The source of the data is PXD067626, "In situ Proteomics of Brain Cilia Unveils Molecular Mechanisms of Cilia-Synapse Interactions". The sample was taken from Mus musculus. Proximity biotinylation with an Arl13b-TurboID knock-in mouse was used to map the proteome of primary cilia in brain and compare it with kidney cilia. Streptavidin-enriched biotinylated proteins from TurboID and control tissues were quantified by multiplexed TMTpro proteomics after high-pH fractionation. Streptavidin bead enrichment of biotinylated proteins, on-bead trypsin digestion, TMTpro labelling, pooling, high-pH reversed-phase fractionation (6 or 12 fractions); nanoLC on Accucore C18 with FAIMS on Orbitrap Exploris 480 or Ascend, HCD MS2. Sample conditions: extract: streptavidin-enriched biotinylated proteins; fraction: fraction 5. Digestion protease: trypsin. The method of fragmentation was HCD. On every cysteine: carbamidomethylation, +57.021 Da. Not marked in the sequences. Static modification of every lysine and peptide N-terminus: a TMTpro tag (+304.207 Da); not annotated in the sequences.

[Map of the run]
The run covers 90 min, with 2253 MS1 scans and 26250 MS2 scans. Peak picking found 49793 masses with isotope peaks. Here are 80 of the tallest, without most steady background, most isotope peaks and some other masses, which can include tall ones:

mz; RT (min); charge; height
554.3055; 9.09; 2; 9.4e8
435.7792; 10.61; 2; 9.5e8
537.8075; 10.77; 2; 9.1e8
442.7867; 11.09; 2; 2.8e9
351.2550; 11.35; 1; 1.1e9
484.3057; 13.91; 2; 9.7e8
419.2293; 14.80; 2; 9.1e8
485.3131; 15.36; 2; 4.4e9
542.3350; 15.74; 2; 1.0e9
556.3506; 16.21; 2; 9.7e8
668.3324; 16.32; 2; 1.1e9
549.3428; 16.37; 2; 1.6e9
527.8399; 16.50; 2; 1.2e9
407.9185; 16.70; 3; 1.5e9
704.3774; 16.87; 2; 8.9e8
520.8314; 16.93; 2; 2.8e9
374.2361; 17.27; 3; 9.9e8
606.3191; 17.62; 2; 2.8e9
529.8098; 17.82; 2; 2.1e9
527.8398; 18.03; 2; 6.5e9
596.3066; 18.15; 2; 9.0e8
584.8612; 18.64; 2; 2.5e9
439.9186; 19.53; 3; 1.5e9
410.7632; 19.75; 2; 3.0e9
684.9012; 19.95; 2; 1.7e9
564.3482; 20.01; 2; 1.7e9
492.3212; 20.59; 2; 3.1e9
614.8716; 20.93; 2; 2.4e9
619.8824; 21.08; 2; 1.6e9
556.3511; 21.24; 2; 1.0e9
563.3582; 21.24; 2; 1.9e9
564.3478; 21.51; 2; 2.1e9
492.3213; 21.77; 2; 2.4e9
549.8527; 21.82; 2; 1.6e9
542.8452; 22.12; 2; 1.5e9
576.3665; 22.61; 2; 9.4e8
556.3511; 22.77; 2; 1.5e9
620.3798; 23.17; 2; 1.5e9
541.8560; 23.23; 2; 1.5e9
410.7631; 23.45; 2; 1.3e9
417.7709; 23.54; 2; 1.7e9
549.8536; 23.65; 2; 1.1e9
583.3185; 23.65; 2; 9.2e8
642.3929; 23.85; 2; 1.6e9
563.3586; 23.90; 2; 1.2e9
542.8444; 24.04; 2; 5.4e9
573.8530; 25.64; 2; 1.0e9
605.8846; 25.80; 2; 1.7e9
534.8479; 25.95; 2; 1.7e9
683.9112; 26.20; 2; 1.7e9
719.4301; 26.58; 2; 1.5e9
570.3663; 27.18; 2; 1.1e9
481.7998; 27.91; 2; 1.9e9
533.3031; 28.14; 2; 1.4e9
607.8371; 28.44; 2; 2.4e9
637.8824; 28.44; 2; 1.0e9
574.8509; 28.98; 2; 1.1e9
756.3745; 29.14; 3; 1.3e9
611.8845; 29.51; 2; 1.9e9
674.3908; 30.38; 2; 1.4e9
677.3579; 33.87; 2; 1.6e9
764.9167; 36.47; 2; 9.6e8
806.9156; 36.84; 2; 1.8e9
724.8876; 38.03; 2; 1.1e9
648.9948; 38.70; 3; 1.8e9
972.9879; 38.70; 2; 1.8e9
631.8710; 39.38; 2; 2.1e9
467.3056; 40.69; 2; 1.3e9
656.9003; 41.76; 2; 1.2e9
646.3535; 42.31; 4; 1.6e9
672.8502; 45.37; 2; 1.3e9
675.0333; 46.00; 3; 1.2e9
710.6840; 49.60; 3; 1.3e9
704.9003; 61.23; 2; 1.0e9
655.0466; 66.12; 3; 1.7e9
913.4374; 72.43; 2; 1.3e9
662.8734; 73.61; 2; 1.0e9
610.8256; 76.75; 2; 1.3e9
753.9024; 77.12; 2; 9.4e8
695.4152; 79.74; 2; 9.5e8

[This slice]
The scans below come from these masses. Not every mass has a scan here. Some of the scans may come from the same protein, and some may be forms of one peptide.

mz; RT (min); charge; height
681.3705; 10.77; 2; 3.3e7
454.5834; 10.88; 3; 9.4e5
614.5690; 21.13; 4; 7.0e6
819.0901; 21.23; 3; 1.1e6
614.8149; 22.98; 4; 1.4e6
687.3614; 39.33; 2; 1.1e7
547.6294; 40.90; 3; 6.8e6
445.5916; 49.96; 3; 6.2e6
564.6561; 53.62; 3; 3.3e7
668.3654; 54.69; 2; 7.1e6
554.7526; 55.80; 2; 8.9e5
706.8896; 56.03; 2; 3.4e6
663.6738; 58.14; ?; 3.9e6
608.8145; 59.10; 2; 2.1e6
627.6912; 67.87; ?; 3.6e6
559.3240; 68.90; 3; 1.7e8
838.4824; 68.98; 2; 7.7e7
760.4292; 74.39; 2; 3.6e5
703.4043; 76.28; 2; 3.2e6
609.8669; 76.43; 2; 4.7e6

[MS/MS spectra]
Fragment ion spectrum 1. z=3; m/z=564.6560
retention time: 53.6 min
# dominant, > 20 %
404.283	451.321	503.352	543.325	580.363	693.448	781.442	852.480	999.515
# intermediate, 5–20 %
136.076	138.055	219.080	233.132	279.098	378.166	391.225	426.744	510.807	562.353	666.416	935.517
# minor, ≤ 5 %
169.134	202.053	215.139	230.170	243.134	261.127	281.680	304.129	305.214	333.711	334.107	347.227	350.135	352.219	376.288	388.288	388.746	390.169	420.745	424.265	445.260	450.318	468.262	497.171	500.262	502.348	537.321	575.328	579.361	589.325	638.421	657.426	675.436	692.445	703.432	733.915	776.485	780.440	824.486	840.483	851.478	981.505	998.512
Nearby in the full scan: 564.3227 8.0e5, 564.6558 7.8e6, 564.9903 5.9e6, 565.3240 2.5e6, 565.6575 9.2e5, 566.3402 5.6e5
Identified fragments:
136.076: imm(Y)
215.139: int. IE-CO
219.080: int. AM[Oxidation]
233.132: int. M[Oxidation]I-CO
243.134: int. IE
261.127: int. M[Oxidation]I
279.098: int. YD
281.680: y2-H2O++
305.214: cleaved tag
334.107: int. DAM[Oxidation]
347.227: y3++
350.135: int. YDA
376.288: a1
378.166: int. VYD
388.746: y4-CH4SO++
390.169: int. M[Oxidation]IE
404.283: b1
420.745: y4++
451.321: y1
497.171: int. YDAM[Oxidation]
503.352: b2
543.325: precursor-CH4SO+++
562.353: y2-H2O
580.363: y2
638.421: a3
666.416: b3
675.436: y3-H2O
693.448: y3
776.485: y4-CH4SO
781.442: b4
824.486: a5
840.483: y4
852.480: b5
935.517: b6-CH4SO
981.505: b6-H2O
999.515: b6
What it could be:
  VVYDAM[Oxidation]IEK (prob. 99%)
From: Receptor-type tyrosine-protein phosphatase zeta (Ptprz1, B9EKR1)

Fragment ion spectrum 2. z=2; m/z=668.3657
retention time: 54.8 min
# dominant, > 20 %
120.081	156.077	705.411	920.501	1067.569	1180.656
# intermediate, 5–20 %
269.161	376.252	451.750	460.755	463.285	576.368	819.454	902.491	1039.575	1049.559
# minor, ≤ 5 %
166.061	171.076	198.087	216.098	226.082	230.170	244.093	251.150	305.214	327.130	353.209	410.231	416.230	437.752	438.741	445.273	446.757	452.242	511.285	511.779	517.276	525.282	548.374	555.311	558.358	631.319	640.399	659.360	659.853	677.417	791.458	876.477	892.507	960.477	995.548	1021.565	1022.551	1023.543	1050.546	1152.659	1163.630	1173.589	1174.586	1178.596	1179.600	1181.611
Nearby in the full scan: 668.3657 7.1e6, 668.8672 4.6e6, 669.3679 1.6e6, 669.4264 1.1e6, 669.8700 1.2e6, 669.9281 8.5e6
Identified fragments:
120.081: imm(F)
156.077: y1
198.087: int. NT-H2O
216.098: int. NT
226.082: int. EN-H2O
244.093: int. EN
251.150: y2-H2O
269.161: y2
305.214: cleaved tag
376.252: b1
416.230: y3
445.273: b2-H2O
463.285: b2
517.276: y4
548.374: a3
558.358: b3-H2O
576.368: b3
631.319: y5
659.360: precursor-H2O++
659.853: precursor-NH3++
677.417: a4
705.411: b4
791.458: a5
819.454: b5
892.507: a6
902.491: b6-H2O
920.501: b6
960.477: y8
1039.575: a7
1049.559: b7-H2O
1050.546: b7-NH3
1067.569: b7
1152.659: a8
1163.630: b8-NH3
1180.656: b8
What it could be:
  ASLENTFIH (prob. 99%)
From: Receptor-type tyrosine-protein phosphatase zeta (Ptprz1, B9EKR1)

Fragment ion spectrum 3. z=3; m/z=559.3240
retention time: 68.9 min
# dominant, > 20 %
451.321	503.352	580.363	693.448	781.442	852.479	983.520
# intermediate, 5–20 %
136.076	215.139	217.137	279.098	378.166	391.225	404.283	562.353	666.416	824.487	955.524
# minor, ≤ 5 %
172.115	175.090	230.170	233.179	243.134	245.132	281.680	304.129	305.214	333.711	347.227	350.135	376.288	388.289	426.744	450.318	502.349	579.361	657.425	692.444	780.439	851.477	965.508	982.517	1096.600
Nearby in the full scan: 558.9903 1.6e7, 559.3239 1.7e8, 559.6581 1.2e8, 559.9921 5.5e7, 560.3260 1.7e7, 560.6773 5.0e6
Relative to scan 1, the neutral mass is about 16.00 Da lighter. Shared peaks include scan 1's b2, b3, b4, b5, y1, y2, y3 and y3++. Moved by the same mass: that scan's b6 to 983.520, y4 to 824.487.
Identified fragments:
136.076: imm(Y)
215.139: int. IE-CO
217.137: int. MI-CO
243.134: int. IE
245.132: int. MI
279.098: int. YD
281.680: y2-H2O++
305.214: cleaved tag
347.227: y3++
350.135: int. YDA
376.288: a1
378.166: int. VYD
404.283: b1
451.321: y1
503.352: b2
562.353: y2-H2O
580.363: y2
666.416: b3
693.448: y3
781.442: b4
824.487: y4
852.479: b5
955.524: a6
965.508: b6-H2O
983.520: b6
1096.600: b7
What it could be:
  VVYDAMIEK (prob. 99%)
From: Receptor-type tyrosine-protein phosphatase zeta (Ptprz1, B9EKR1)

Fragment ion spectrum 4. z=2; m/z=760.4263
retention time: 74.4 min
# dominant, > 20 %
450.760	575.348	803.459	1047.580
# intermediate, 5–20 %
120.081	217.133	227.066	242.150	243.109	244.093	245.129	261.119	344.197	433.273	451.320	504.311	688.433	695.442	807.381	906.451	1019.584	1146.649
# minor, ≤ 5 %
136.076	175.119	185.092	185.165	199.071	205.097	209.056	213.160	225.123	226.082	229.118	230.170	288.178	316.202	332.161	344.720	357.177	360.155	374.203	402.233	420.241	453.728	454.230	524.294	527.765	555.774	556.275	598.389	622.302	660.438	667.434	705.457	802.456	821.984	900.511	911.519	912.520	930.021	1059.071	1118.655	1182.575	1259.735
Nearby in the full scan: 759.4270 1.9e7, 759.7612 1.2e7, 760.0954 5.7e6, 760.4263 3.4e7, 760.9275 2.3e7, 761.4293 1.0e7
Identified fragments:
120.081: imm(F)
185.165: int. VL-CO
213.160: int. VL
217.133: int. PF-CO
229.118: int. LD
242.150: int. LQ
243.109: y2-H2O
244.093: y2-NH3
245.129: int. PF
261.119: y2
344.197: int. PFV
357.177: y3-NH3
360.155: int. DPF
374.203: y3
433.273: b1
504.311: b2
575.348: b3
660.438: a4
688.433: b4
803.459: b5
900.511: b6
1019.584: a7
1047.580: b7
1118.655: a8
1146.649: b8
1259.735: b9
What it could be:
  QAALDPFVLQN (prob. 99%)
From: Receptor-type tyrosine-protein phosphatase zeta (Ptprz1, B9EKR1)

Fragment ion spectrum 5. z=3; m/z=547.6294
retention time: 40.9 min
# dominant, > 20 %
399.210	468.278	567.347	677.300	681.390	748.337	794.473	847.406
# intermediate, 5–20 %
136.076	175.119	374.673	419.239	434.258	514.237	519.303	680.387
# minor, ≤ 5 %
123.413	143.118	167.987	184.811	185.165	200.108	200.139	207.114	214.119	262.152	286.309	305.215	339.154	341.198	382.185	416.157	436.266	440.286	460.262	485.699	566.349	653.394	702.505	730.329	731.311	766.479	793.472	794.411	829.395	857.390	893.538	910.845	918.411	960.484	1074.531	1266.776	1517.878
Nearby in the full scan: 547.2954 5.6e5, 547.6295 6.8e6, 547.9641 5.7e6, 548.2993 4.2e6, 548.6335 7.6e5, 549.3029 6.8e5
Identified fragments:
136.076: imm(Y)
175.119: y1
200.108: y3++
214.119: int. VN
262.152: y2
305.215: cleaved tag
339.154: y5++
374.673: y6++
382.185: y3-NH3
399.210: y3
416.157: int. YDH
440.286: a1
468.278: b1
514.237: y4
567.347: b2
653.394: a3
677.300: y5
681.390: b3
730.329: y6-H2O
731.311: y6-NH3
748.337: y6
766.479: a4
794.473: b4
829.395: y7-H2O
847.406: y7
893.538: b5
960.484: y8
1074.531: y9
What it could be:
  YVNIVAYDHSR (prob. 99%)
From: Receptor-type tyrosine-protein phosphatase zeta (Ptprz1, B9EKR1)

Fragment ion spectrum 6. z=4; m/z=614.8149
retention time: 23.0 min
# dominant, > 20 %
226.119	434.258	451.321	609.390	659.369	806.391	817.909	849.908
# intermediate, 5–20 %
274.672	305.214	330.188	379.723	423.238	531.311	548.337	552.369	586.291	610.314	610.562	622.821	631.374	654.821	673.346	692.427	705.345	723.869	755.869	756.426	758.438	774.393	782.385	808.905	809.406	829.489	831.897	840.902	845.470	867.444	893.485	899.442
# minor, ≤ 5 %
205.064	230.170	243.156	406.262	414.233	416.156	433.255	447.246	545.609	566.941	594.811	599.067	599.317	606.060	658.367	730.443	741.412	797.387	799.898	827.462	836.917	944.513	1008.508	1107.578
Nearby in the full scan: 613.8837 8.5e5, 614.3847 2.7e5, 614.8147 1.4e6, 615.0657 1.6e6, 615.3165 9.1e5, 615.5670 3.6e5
Identified fragments:
205.064: int. M[Oxidation]G
226.119: int. PQ
305.214: cleaved tag
406.262: a1
416.156: int. HYN[Deamidated]
434.258: b1
447.246: y5++
451.321: y1
531.311: b2
552.369: y2
566.941: y12+++
586.291: y7++
609.390: y3
610.314: precursor-H2O++++
610.562: precursor-NH3++++
622.821: y8-CH4SO++
631.374: a3
654.821: y8++
659.369: b3
673.346: y9-CH4SO++
692.427: y4-CH4SO
705.345: y9++
723.869: y10-CH4SO++
730.443: a4
741.412: b4-NH3
755.869: y10++
756.426: y4
758.438: b4
774.393: y11-CH4SO++
782.385: b11++
797.387: y11-H2O++
806.391: y11++
817.909: y12-CH4SO++
827.462: b5-H2O
829.489: y5-CH4SO
840.902: y12-H2O++
845.470: b5
849.908: y12++
867.444: y13-CH4SO++
893.485: y5
899.442: y13++
944.513: y6-CH4SO
1008.508: y6
1107.578: y7-CH4SO
What it could be:
  EPQVSTTTHYN[Deamidated]HM[Oxidation]GTK (prob. 99%)
From: Receptor-type tyrosine-protein phosphatase zeta (Ptprz1, B9EKR1)

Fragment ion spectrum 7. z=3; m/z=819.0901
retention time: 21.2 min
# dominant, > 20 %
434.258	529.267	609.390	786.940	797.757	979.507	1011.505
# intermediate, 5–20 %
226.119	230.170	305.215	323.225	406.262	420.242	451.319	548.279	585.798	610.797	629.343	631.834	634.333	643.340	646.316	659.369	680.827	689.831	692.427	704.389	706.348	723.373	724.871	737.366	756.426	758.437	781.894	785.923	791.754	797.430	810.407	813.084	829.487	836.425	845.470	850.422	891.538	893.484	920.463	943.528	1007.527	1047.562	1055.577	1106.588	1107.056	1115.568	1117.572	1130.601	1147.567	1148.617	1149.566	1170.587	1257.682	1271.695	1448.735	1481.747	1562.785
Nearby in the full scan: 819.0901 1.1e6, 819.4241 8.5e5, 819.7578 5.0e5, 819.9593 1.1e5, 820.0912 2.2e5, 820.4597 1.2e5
Against scan 6, this peptide measures about 0.98 Da lighter. Shared peaks include that scan's b1, b3, b4, b5, y1, y3, y4 and y5. Shifted by that mass, divided by the ion's charge: scan 6's b11++ to 781.894, y6 to 1007.527, y7++ to 585.798.
Identified fragments:
305.215: cleaved tag
406.262: a1
434.258: b1
451.319: y1
585.798: y7++
609.390: y3
634.333: b9-H2O++
643.340: b9++
659.369: b3
692.427: y4-CH4SO
724.871: b10++
756.426: y4
758.437: b4
781.894: b11++
797.757: precursor-CH4SO+++
813.084: precursor-H2O+++
829.487: y5-CH4SO
845.470: b5
850.422: b12++
893.484: y5
943.528: y6-CH4SO
979.507: y15-CH4SO++
1007.527: y6
1011.505: y15++
1047.562: b7
1106.588: y7-CH4SO
1130.601: b8-H2O
1148.617: b8
1170.587: y7
1448.735: b10
1562.785: b11
What it could be:
  EPQVSTTTHYNHM[Oxidation]GTK (prob. 99%)
From: Receptor-type tyrosine-protein phosphatase zeta (Ptprz1, B9EKR1)

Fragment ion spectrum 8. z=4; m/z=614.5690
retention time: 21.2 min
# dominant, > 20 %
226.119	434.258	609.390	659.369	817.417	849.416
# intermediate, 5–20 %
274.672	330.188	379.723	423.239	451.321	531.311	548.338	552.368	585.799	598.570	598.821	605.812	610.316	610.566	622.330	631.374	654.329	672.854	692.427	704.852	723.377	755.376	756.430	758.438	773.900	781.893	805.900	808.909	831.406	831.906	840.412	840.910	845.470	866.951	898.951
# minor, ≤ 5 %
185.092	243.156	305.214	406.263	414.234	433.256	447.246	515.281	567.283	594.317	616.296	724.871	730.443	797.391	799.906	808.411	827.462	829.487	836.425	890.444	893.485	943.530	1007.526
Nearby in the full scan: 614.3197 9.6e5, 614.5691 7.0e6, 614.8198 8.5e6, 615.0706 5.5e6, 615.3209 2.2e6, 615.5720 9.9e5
The same neutral mass as scan 7, in a different charge state and at about the same time. The peaks in common include scan 7's b10++, b11++, y1, y3, y4, y5, y6 and y7++.
Identified fragments:
226.119: int. PQ
305.214: cleaved tag
406.263: a1
434.258: b1
447.246: y5++
451.321: y1
531.311: b2
552.368: y2
567.283: b12+++
585.799: y7++
598.570: precursor-CH4SO++++
598.821: precursor-CH4SO++++ isotope
609.390: y3
610.316: precursor-NH3++++
610.566: precursor-NH3++++ isotope
616.296: b13+++
622.330: y8-CH4SO++
631.374: a3
654.329: y8++
659.369: b3
672.854: y9-CH4SO++
692.427: y4-CH4SO
704.852: y9++
723.377: y10-CH4SO++
724.871: b10++
730.443: a4
755.376: y10++
756.430: y4
758.438: b4
773.900: y11-CH4SO++
781.893: b11++
797.391: y11-NH3++
805.900: y11++
817.417: y12-CH4SO++
827.462: b5-H2O
829.487: y5-CH4SO
840.412: y12-H2O++
840.910: y12-NH3++
845.470: b5
849.416: y12++
866.951: y13-CH4SO++
890.444: y13-NH3++
893.485: y5
898.951: y13++
943.530: y6-CH4SO
1007.526: y6
What it could be:
  EPQVSTTTHYNHM[Oxidation]GTK (prob. 99%)
From: Receptor-type tyrosine-protein phosphatase zeta (Ptprz1, B9EKR1)

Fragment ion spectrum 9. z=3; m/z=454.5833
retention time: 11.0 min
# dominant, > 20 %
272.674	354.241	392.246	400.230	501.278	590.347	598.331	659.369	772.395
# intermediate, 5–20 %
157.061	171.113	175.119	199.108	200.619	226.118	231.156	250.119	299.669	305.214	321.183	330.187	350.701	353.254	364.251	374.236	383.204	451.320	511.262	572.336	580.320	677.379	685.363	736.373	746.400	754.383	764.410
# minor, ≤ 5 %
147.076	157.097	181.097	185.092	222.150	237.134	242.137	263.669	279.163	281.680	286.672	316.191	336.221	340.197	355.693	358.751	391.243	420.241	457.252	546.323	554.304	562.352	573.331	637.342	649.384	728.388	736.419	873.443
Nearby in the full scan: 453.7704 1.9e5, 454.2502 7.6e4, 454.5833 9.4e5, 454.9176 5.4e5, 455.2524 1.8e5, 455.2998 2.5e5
Identified fragments:
157.097: int. SP-CO
171.113: int. PT-CO
175.119: y1
181.097: int. PT-H2O
185.092: int. SP
199.108: int. PT
200.619: y3++
226.118: int. PQ
242.137: y4-H2O++
299.669: y5++
305.214: cleaved tag
364.251: a1
383.204: y3-NH3
392.246: b1
400.230: y3
501.278: y4
562.352: a3
572.336: b3-H2O
580.320: y5-H2O
590.347: b3
598.331: y5
649.384: a4
659.369: b4-H2O
677.379: b4
685.363: y6
736.419: a5
746.400: b5-H2O
754.383: y7-H2O
764.410: b5
772.395: y7
873.443: y8
What it could be:
  SPTSSPTPQR (prob. 99%)
From: Dynamin-1 (Dnm1, P39053)

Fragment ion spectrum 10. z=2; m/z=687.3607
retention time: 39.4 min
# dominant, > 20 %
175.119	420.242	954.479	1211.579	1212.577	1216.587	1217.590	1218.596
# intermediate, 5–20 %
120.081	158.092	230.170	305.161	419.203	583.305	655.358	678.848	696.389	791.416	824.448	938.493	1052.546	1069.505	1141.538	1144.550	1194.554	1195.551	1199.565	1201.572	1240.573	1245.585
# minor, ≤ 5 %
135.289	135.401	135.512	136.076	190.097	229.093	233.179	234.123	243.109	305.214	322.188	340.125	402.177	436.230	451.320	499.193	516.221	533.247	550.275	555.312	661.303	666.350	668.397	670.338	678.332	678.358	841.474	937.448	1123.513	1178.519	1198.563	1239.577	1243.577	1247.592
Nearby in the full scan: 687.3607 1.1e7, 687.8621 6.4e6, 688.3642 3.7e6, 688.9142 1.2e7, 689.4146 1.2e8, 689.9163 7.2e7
Identified fragments:
120.081: imm(F)
136.076: imm(Y)
158.092: y1-NH3
175.119: y1
305.161: y2-NH3
305.214: cleaved tag
322.188: y2
419.203: y3-NH3
420.242: b1
436.230: y3
533.247: y4-NH3
550.275: y4
555.312: a2
583.305: b2
661.303: y5-NH3
668.397: a3
678.332: y5
678.358: precursor-H2O++
678.848: precursor-NH3++
696.389: b3
791.416: y6
824.448: b4
937.448: y7-NH3
938.493: b5
954.479: y7
What it could be:
  DYLQNNFR (prob. 99%)
From: Receptor-type tyrosine-protein phosphatase zeta (Ptprz1, B9EKR1)

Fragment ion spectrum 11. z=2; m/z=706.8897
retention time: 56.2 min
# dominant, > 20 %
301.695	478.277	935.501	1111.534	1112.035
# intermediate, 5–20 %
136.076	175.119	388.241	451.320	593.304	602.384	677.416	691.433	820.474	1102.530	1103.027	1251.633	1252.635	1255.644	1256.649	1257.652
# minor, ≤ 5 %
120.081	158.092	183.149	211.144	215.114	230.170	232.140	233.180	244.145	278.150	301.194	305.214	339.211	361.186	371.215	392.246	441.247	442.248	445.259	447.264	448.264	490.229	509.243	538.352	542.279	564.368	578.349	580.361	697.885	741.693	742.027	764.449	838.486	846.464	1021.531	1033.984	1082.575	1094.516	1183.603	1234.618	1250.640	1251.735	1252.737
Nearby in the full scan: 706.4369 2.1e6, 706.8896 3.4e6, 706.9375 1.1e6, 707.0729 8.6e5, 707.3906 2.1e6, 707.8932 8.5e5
Identified fragments:
120.081: imm(F)
158.092: y1-NH3
175.119: y1
215.114: y2-NH3
232.140: y2
305.214: cleaved tag
392.246: b1
478.277: y4
578.349: b3
593.304: y5
691.433: b4
697.885: precursor-H2O++
820.474: b5
935.501: b6
1021.531: y9
1082.575: b7
What it could be:
  SSVLEN[Deamidated]FVGR (prob. 99%)
From: Dynamin-1 (Dnm1, P39053) (or a close relative)

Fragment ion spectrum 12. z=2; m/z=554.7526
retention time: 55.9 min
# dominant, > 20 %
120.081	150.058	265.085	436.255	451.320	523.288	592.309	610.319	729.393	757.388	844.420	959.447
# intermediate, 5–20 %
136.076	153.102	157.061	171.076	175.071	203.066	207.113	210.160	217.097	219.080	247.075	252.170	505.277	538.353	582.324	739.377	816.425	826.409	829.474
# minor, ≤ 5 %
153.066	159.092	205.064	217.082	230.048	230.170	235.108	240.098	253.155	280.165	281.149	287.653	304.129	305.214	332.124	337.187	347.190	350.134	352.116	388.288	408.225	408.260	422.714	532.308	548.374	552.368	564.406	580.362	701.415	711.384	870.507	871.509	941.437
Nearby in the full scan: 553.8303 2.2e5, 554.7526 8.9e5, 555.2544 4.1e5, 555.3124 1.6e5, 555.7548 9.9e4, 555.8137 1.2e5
Identified fragments:
120.081: imm(F)
150.058: y1
157.061: int. SS-H2O
175.071: int. SS
203.066: int. SD
207.113: int. SF-CO
217.097: int. SF-H2O
235.108: int. SF
247.075: y2-H2O
265.085: y2
305.214: cleaved tag
332.124: int. FSD-H2O
350.134: int. FSD
352.116: y3
408.260: a1
436.255: b1
505.277: b2-H2O
523.288: b2
582.324: a3
592.309: b3-H2O
610.319: b3
729.393: a4
739.377: b4-H2O
757.388: b4
816.425: a5
826.409: b5-H2O
844.420: b5
941.437: b6-H2O
959.447: b6
What it could be:
  MSSFSDM (prob. 99%)
From: Receptor-type tyrosine-protein phosphatase zeta (Ptprz1, B9EKR1)

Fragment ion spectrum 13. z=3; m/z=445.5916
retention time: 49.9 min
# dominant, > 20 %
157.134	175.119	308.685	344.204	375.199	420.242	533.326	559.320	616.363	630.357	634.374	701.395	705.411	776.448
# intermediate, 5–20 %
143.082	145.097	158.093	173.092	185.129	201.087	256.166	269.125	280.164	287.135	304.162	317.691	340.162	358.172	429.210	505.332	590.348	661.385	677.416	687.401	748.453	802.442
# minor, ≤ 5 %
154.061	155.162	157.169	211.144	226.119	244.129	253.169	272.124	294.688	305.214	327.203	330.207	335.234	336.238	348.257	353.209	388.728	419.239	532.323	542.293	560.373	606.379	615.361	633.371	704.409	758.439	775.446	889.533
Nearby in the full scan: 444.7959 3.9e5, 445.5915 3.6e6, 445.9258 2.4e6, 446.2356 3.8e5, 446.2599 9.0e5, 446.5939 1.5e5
Identified fragments:
143.082: int. AA
145.097: int. TA-CO
157.134: int. AL-CO
158.093: y1-NH3
173.092: int. TA
175.119: y1
185.129: int. AL
201.087: int. AE
226.119: int. TAA-H2O
244.129: int. TAA
256.166: int. AAL
272.124: int. AAE
280.164: y5++
287.135: y2-NH3
304.162: y2
305.214: cleaved tag
327.203: int. AALA
358.172: y3-NH3
375.199: y3
420.242: b1
429.210: y4-NH3
505.332: a2
533.326: b2
542.293: y5-NH3
559.320: y5
606.379: a3
616.363: b3-H2O
630.357: y6
634.374: b3
677.416: a4
687.401: b4-H2O
701.395: y7
705.411: b4
748.453: a5
758.439: b5-H2O
776.448: b5
802.442: y8
889.533: b6
What it could be:
  DITAALAAER (prob. 99%)
From: Dynamin-1 (Dnm1, P39053)

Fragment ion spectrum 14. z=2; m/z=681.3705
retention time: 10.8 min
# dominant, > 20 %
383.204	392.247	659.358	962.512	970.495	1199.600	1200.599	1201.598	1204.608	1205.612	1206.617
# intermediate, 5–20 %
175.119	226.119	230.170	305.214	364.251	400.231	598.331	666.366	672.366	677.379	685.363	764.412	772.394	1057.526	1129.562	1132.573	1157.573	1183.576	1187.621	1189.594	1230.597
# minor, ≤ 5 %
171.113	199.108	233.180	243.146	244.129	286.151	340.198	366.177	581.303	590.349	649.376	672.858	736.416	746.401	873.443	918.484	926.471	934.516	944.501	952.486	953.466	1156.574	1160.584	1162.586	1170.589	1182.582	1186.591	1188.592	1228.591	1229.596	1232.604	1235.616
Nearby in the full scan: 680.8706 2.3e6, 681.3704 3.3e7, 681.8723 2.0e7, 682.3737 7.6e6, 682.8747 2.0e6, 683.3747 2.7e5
Same neutral mass as scan 9, at another charge and at about the same time. Shared peaks include that scan's b4, b5, y1, y3, y5, y6, y7 and y8.
Identified fragments:
175.119: y1
286.151: y2-NH3
305.214: cleaved tag
364.251: a1
383.204: y3-NH3
392.247: b1
400.231: y3
581.303: y5-NH3
590.349: b3
598.331: y5
672.366: precursor-H2O++
672.858: precursor-NH3++
677.379: b4
685.363: y6
736.416: a5
746.401: b5-H2O
764.412: b5
772.394: y7
873.443: y8
934.516: a7
944.501: b7-H2O
952.486: y9-H2O
953.466: y9-NH3
962.512: b7
970.495: y9
1170.589: b9-NH3
1187.621: b9
What it could be:
  SPTSSPTPQR (prob. 99%)
From: Dynamin-1 (Dnm1, P39053)

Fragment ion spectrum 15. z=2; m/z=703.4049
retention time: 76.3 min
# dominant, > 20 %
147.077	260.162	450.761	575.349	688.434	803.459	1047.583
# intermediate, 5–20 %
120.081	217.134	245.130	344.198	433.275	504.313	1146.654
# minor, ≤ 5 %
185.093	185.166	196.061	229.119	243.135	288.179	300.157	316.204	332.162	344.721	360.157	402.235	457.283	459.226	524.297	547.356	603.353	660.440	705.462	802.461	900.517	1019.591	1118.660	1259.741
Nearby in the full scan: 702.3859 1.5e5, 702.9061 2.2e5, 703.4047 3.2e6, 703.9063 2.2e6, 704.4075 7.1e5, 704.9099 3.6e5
Relative to scan 4, this peptide measures about 114.04 Da lighter. The peaks in common include scan 4's b2, b3, b4, b5, b6, b7, b8 and b9. Moved by the same mass: that scan's y2 to 147.077 (y1 here), y3 to 260.162 (y2 here).
Identified fragments:
120.081: imm(F)
147.077: y1
217.134: int. PF-CO
229.119: int. LD
243.135: y2-NH3
245.130: int. PF
260.162: y2
300.157: int. ALD
344.198: int. PFV
360.157: int. DPF
433.275: b1
457.283: int. PFVL
459.226: int. DPFV
504.313: b2
547.356: a3
575.349: b3
603.353: y5
660.440: a4
688.434: b4
803.459: b5
900.517: b6
1019.591: a7
1047.583: b7
1118.660: a8
1146.654: b8
1259.741: b9
What it could be:
  QAALDPFVLQ (prob. 99%)
From: Receptor-type tyrosine-protein phosphatase zeta (Ptprz1, B9EKR1)

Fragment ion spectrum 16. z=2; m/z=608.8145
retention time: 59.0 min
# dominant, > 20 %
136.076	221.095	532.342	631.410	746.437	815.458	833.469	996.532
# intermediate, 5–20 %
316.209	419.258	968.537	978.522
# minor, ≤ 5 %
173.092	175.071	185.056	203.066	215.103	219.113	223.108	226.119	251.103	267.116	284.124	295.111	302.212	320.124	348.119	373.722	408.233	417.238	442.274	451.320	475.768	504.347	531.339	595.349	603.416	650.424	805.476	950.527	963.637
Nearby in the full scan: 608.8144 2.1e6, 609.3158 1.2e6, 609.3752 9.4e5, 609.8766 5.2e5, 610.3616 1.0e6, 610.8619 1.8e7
Identified fragments:
136.076: imm(Y)
175.071: int. DS-CO
185.056: int. DS-H2O
203.066: int. DS
215.103: int. VD
221.095: y2
223.108: int. SY-CO
251.103: int. SY
267.116: int. YM-CO
295.111: int. YM
419.258: b1
504.347: a2
532.342: b2
603.416: a3
631.410: b3
746.437: b4
805.476: a5
815.458: b5-H2O
833.469: b5
968.537: a6
978.522: b6-H2O
996.532: b6
What it could be:
  NLVDSYMA (prob. 99%)
From: Dynamin-1 (Dnm1, P39053)

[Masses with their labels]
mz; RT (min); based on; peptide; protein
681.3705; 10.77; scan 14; SPTSSPTPQR; Dnm1
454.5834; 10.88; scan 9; SPTSSPTPQR; Dnm1
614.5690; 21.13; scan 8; EPQVSTTTHYNHM[Oxidation]GTK; Ptprz1
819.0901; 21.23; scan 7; EPQVSTTTHYNHM[Oxidation]GTK; Ptprz1
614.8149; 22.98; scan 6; EPQVSTTTHYN[Deamidated]HM[Oxidation]GTK; Ptprz1
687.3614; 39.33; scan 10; DYLQNNFR; Ptprz1
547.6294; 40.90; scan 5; YVNIVAYDHSR; Ptprz1
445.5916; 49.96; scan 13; DITAALAAER; Dnm1
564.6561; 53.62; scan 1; VVYDAM[Oxidation]IEK; Ptprz1
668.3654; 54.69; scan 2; ASLENTFIH; Ptprz1
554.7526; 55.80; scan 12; MSSFSDM; Ptprz1
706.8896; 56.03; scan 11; SSVLEN[Deamidated]FVGR; Dnm1 (or a close relative)
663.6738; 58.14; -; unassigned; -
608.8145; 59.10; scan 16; NLVDSYMA; Dnm1
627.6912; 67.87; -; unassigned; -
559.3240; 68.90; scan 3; VVYDAMIEK; Ptprz1
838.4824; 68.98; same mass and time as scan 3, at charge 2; VVYDAMIEK; Ptprz1
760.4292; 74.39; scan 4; QAALDPFVLQN; Ptprz1
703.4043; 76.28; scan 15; QAALDPFVLQ; Ptprz1
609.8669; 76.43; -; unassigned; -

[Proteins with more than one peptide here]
- Scans 1, 2, 3, 4, 5, 6, 7, 8, 10, 12 and 15: 8 peptides of Receptor-type tyrosine-protein phosphatase zeta (Ptprz1, B9EKR1). These scans cover residues 88-96, 209-219, 279-286, 337-345, 458-473, 1064-1070 and 1753-1763 of its 2312 residues.
- Scans 9, 11, 13, 14 and 16: 4 peptides of Dynamin-1 (Dnm1, P39053). These scans cover residues 45-54, 247-256, 664-671 and 774-783 of its 867 residues. 1 of the peptides could also come from a close relative.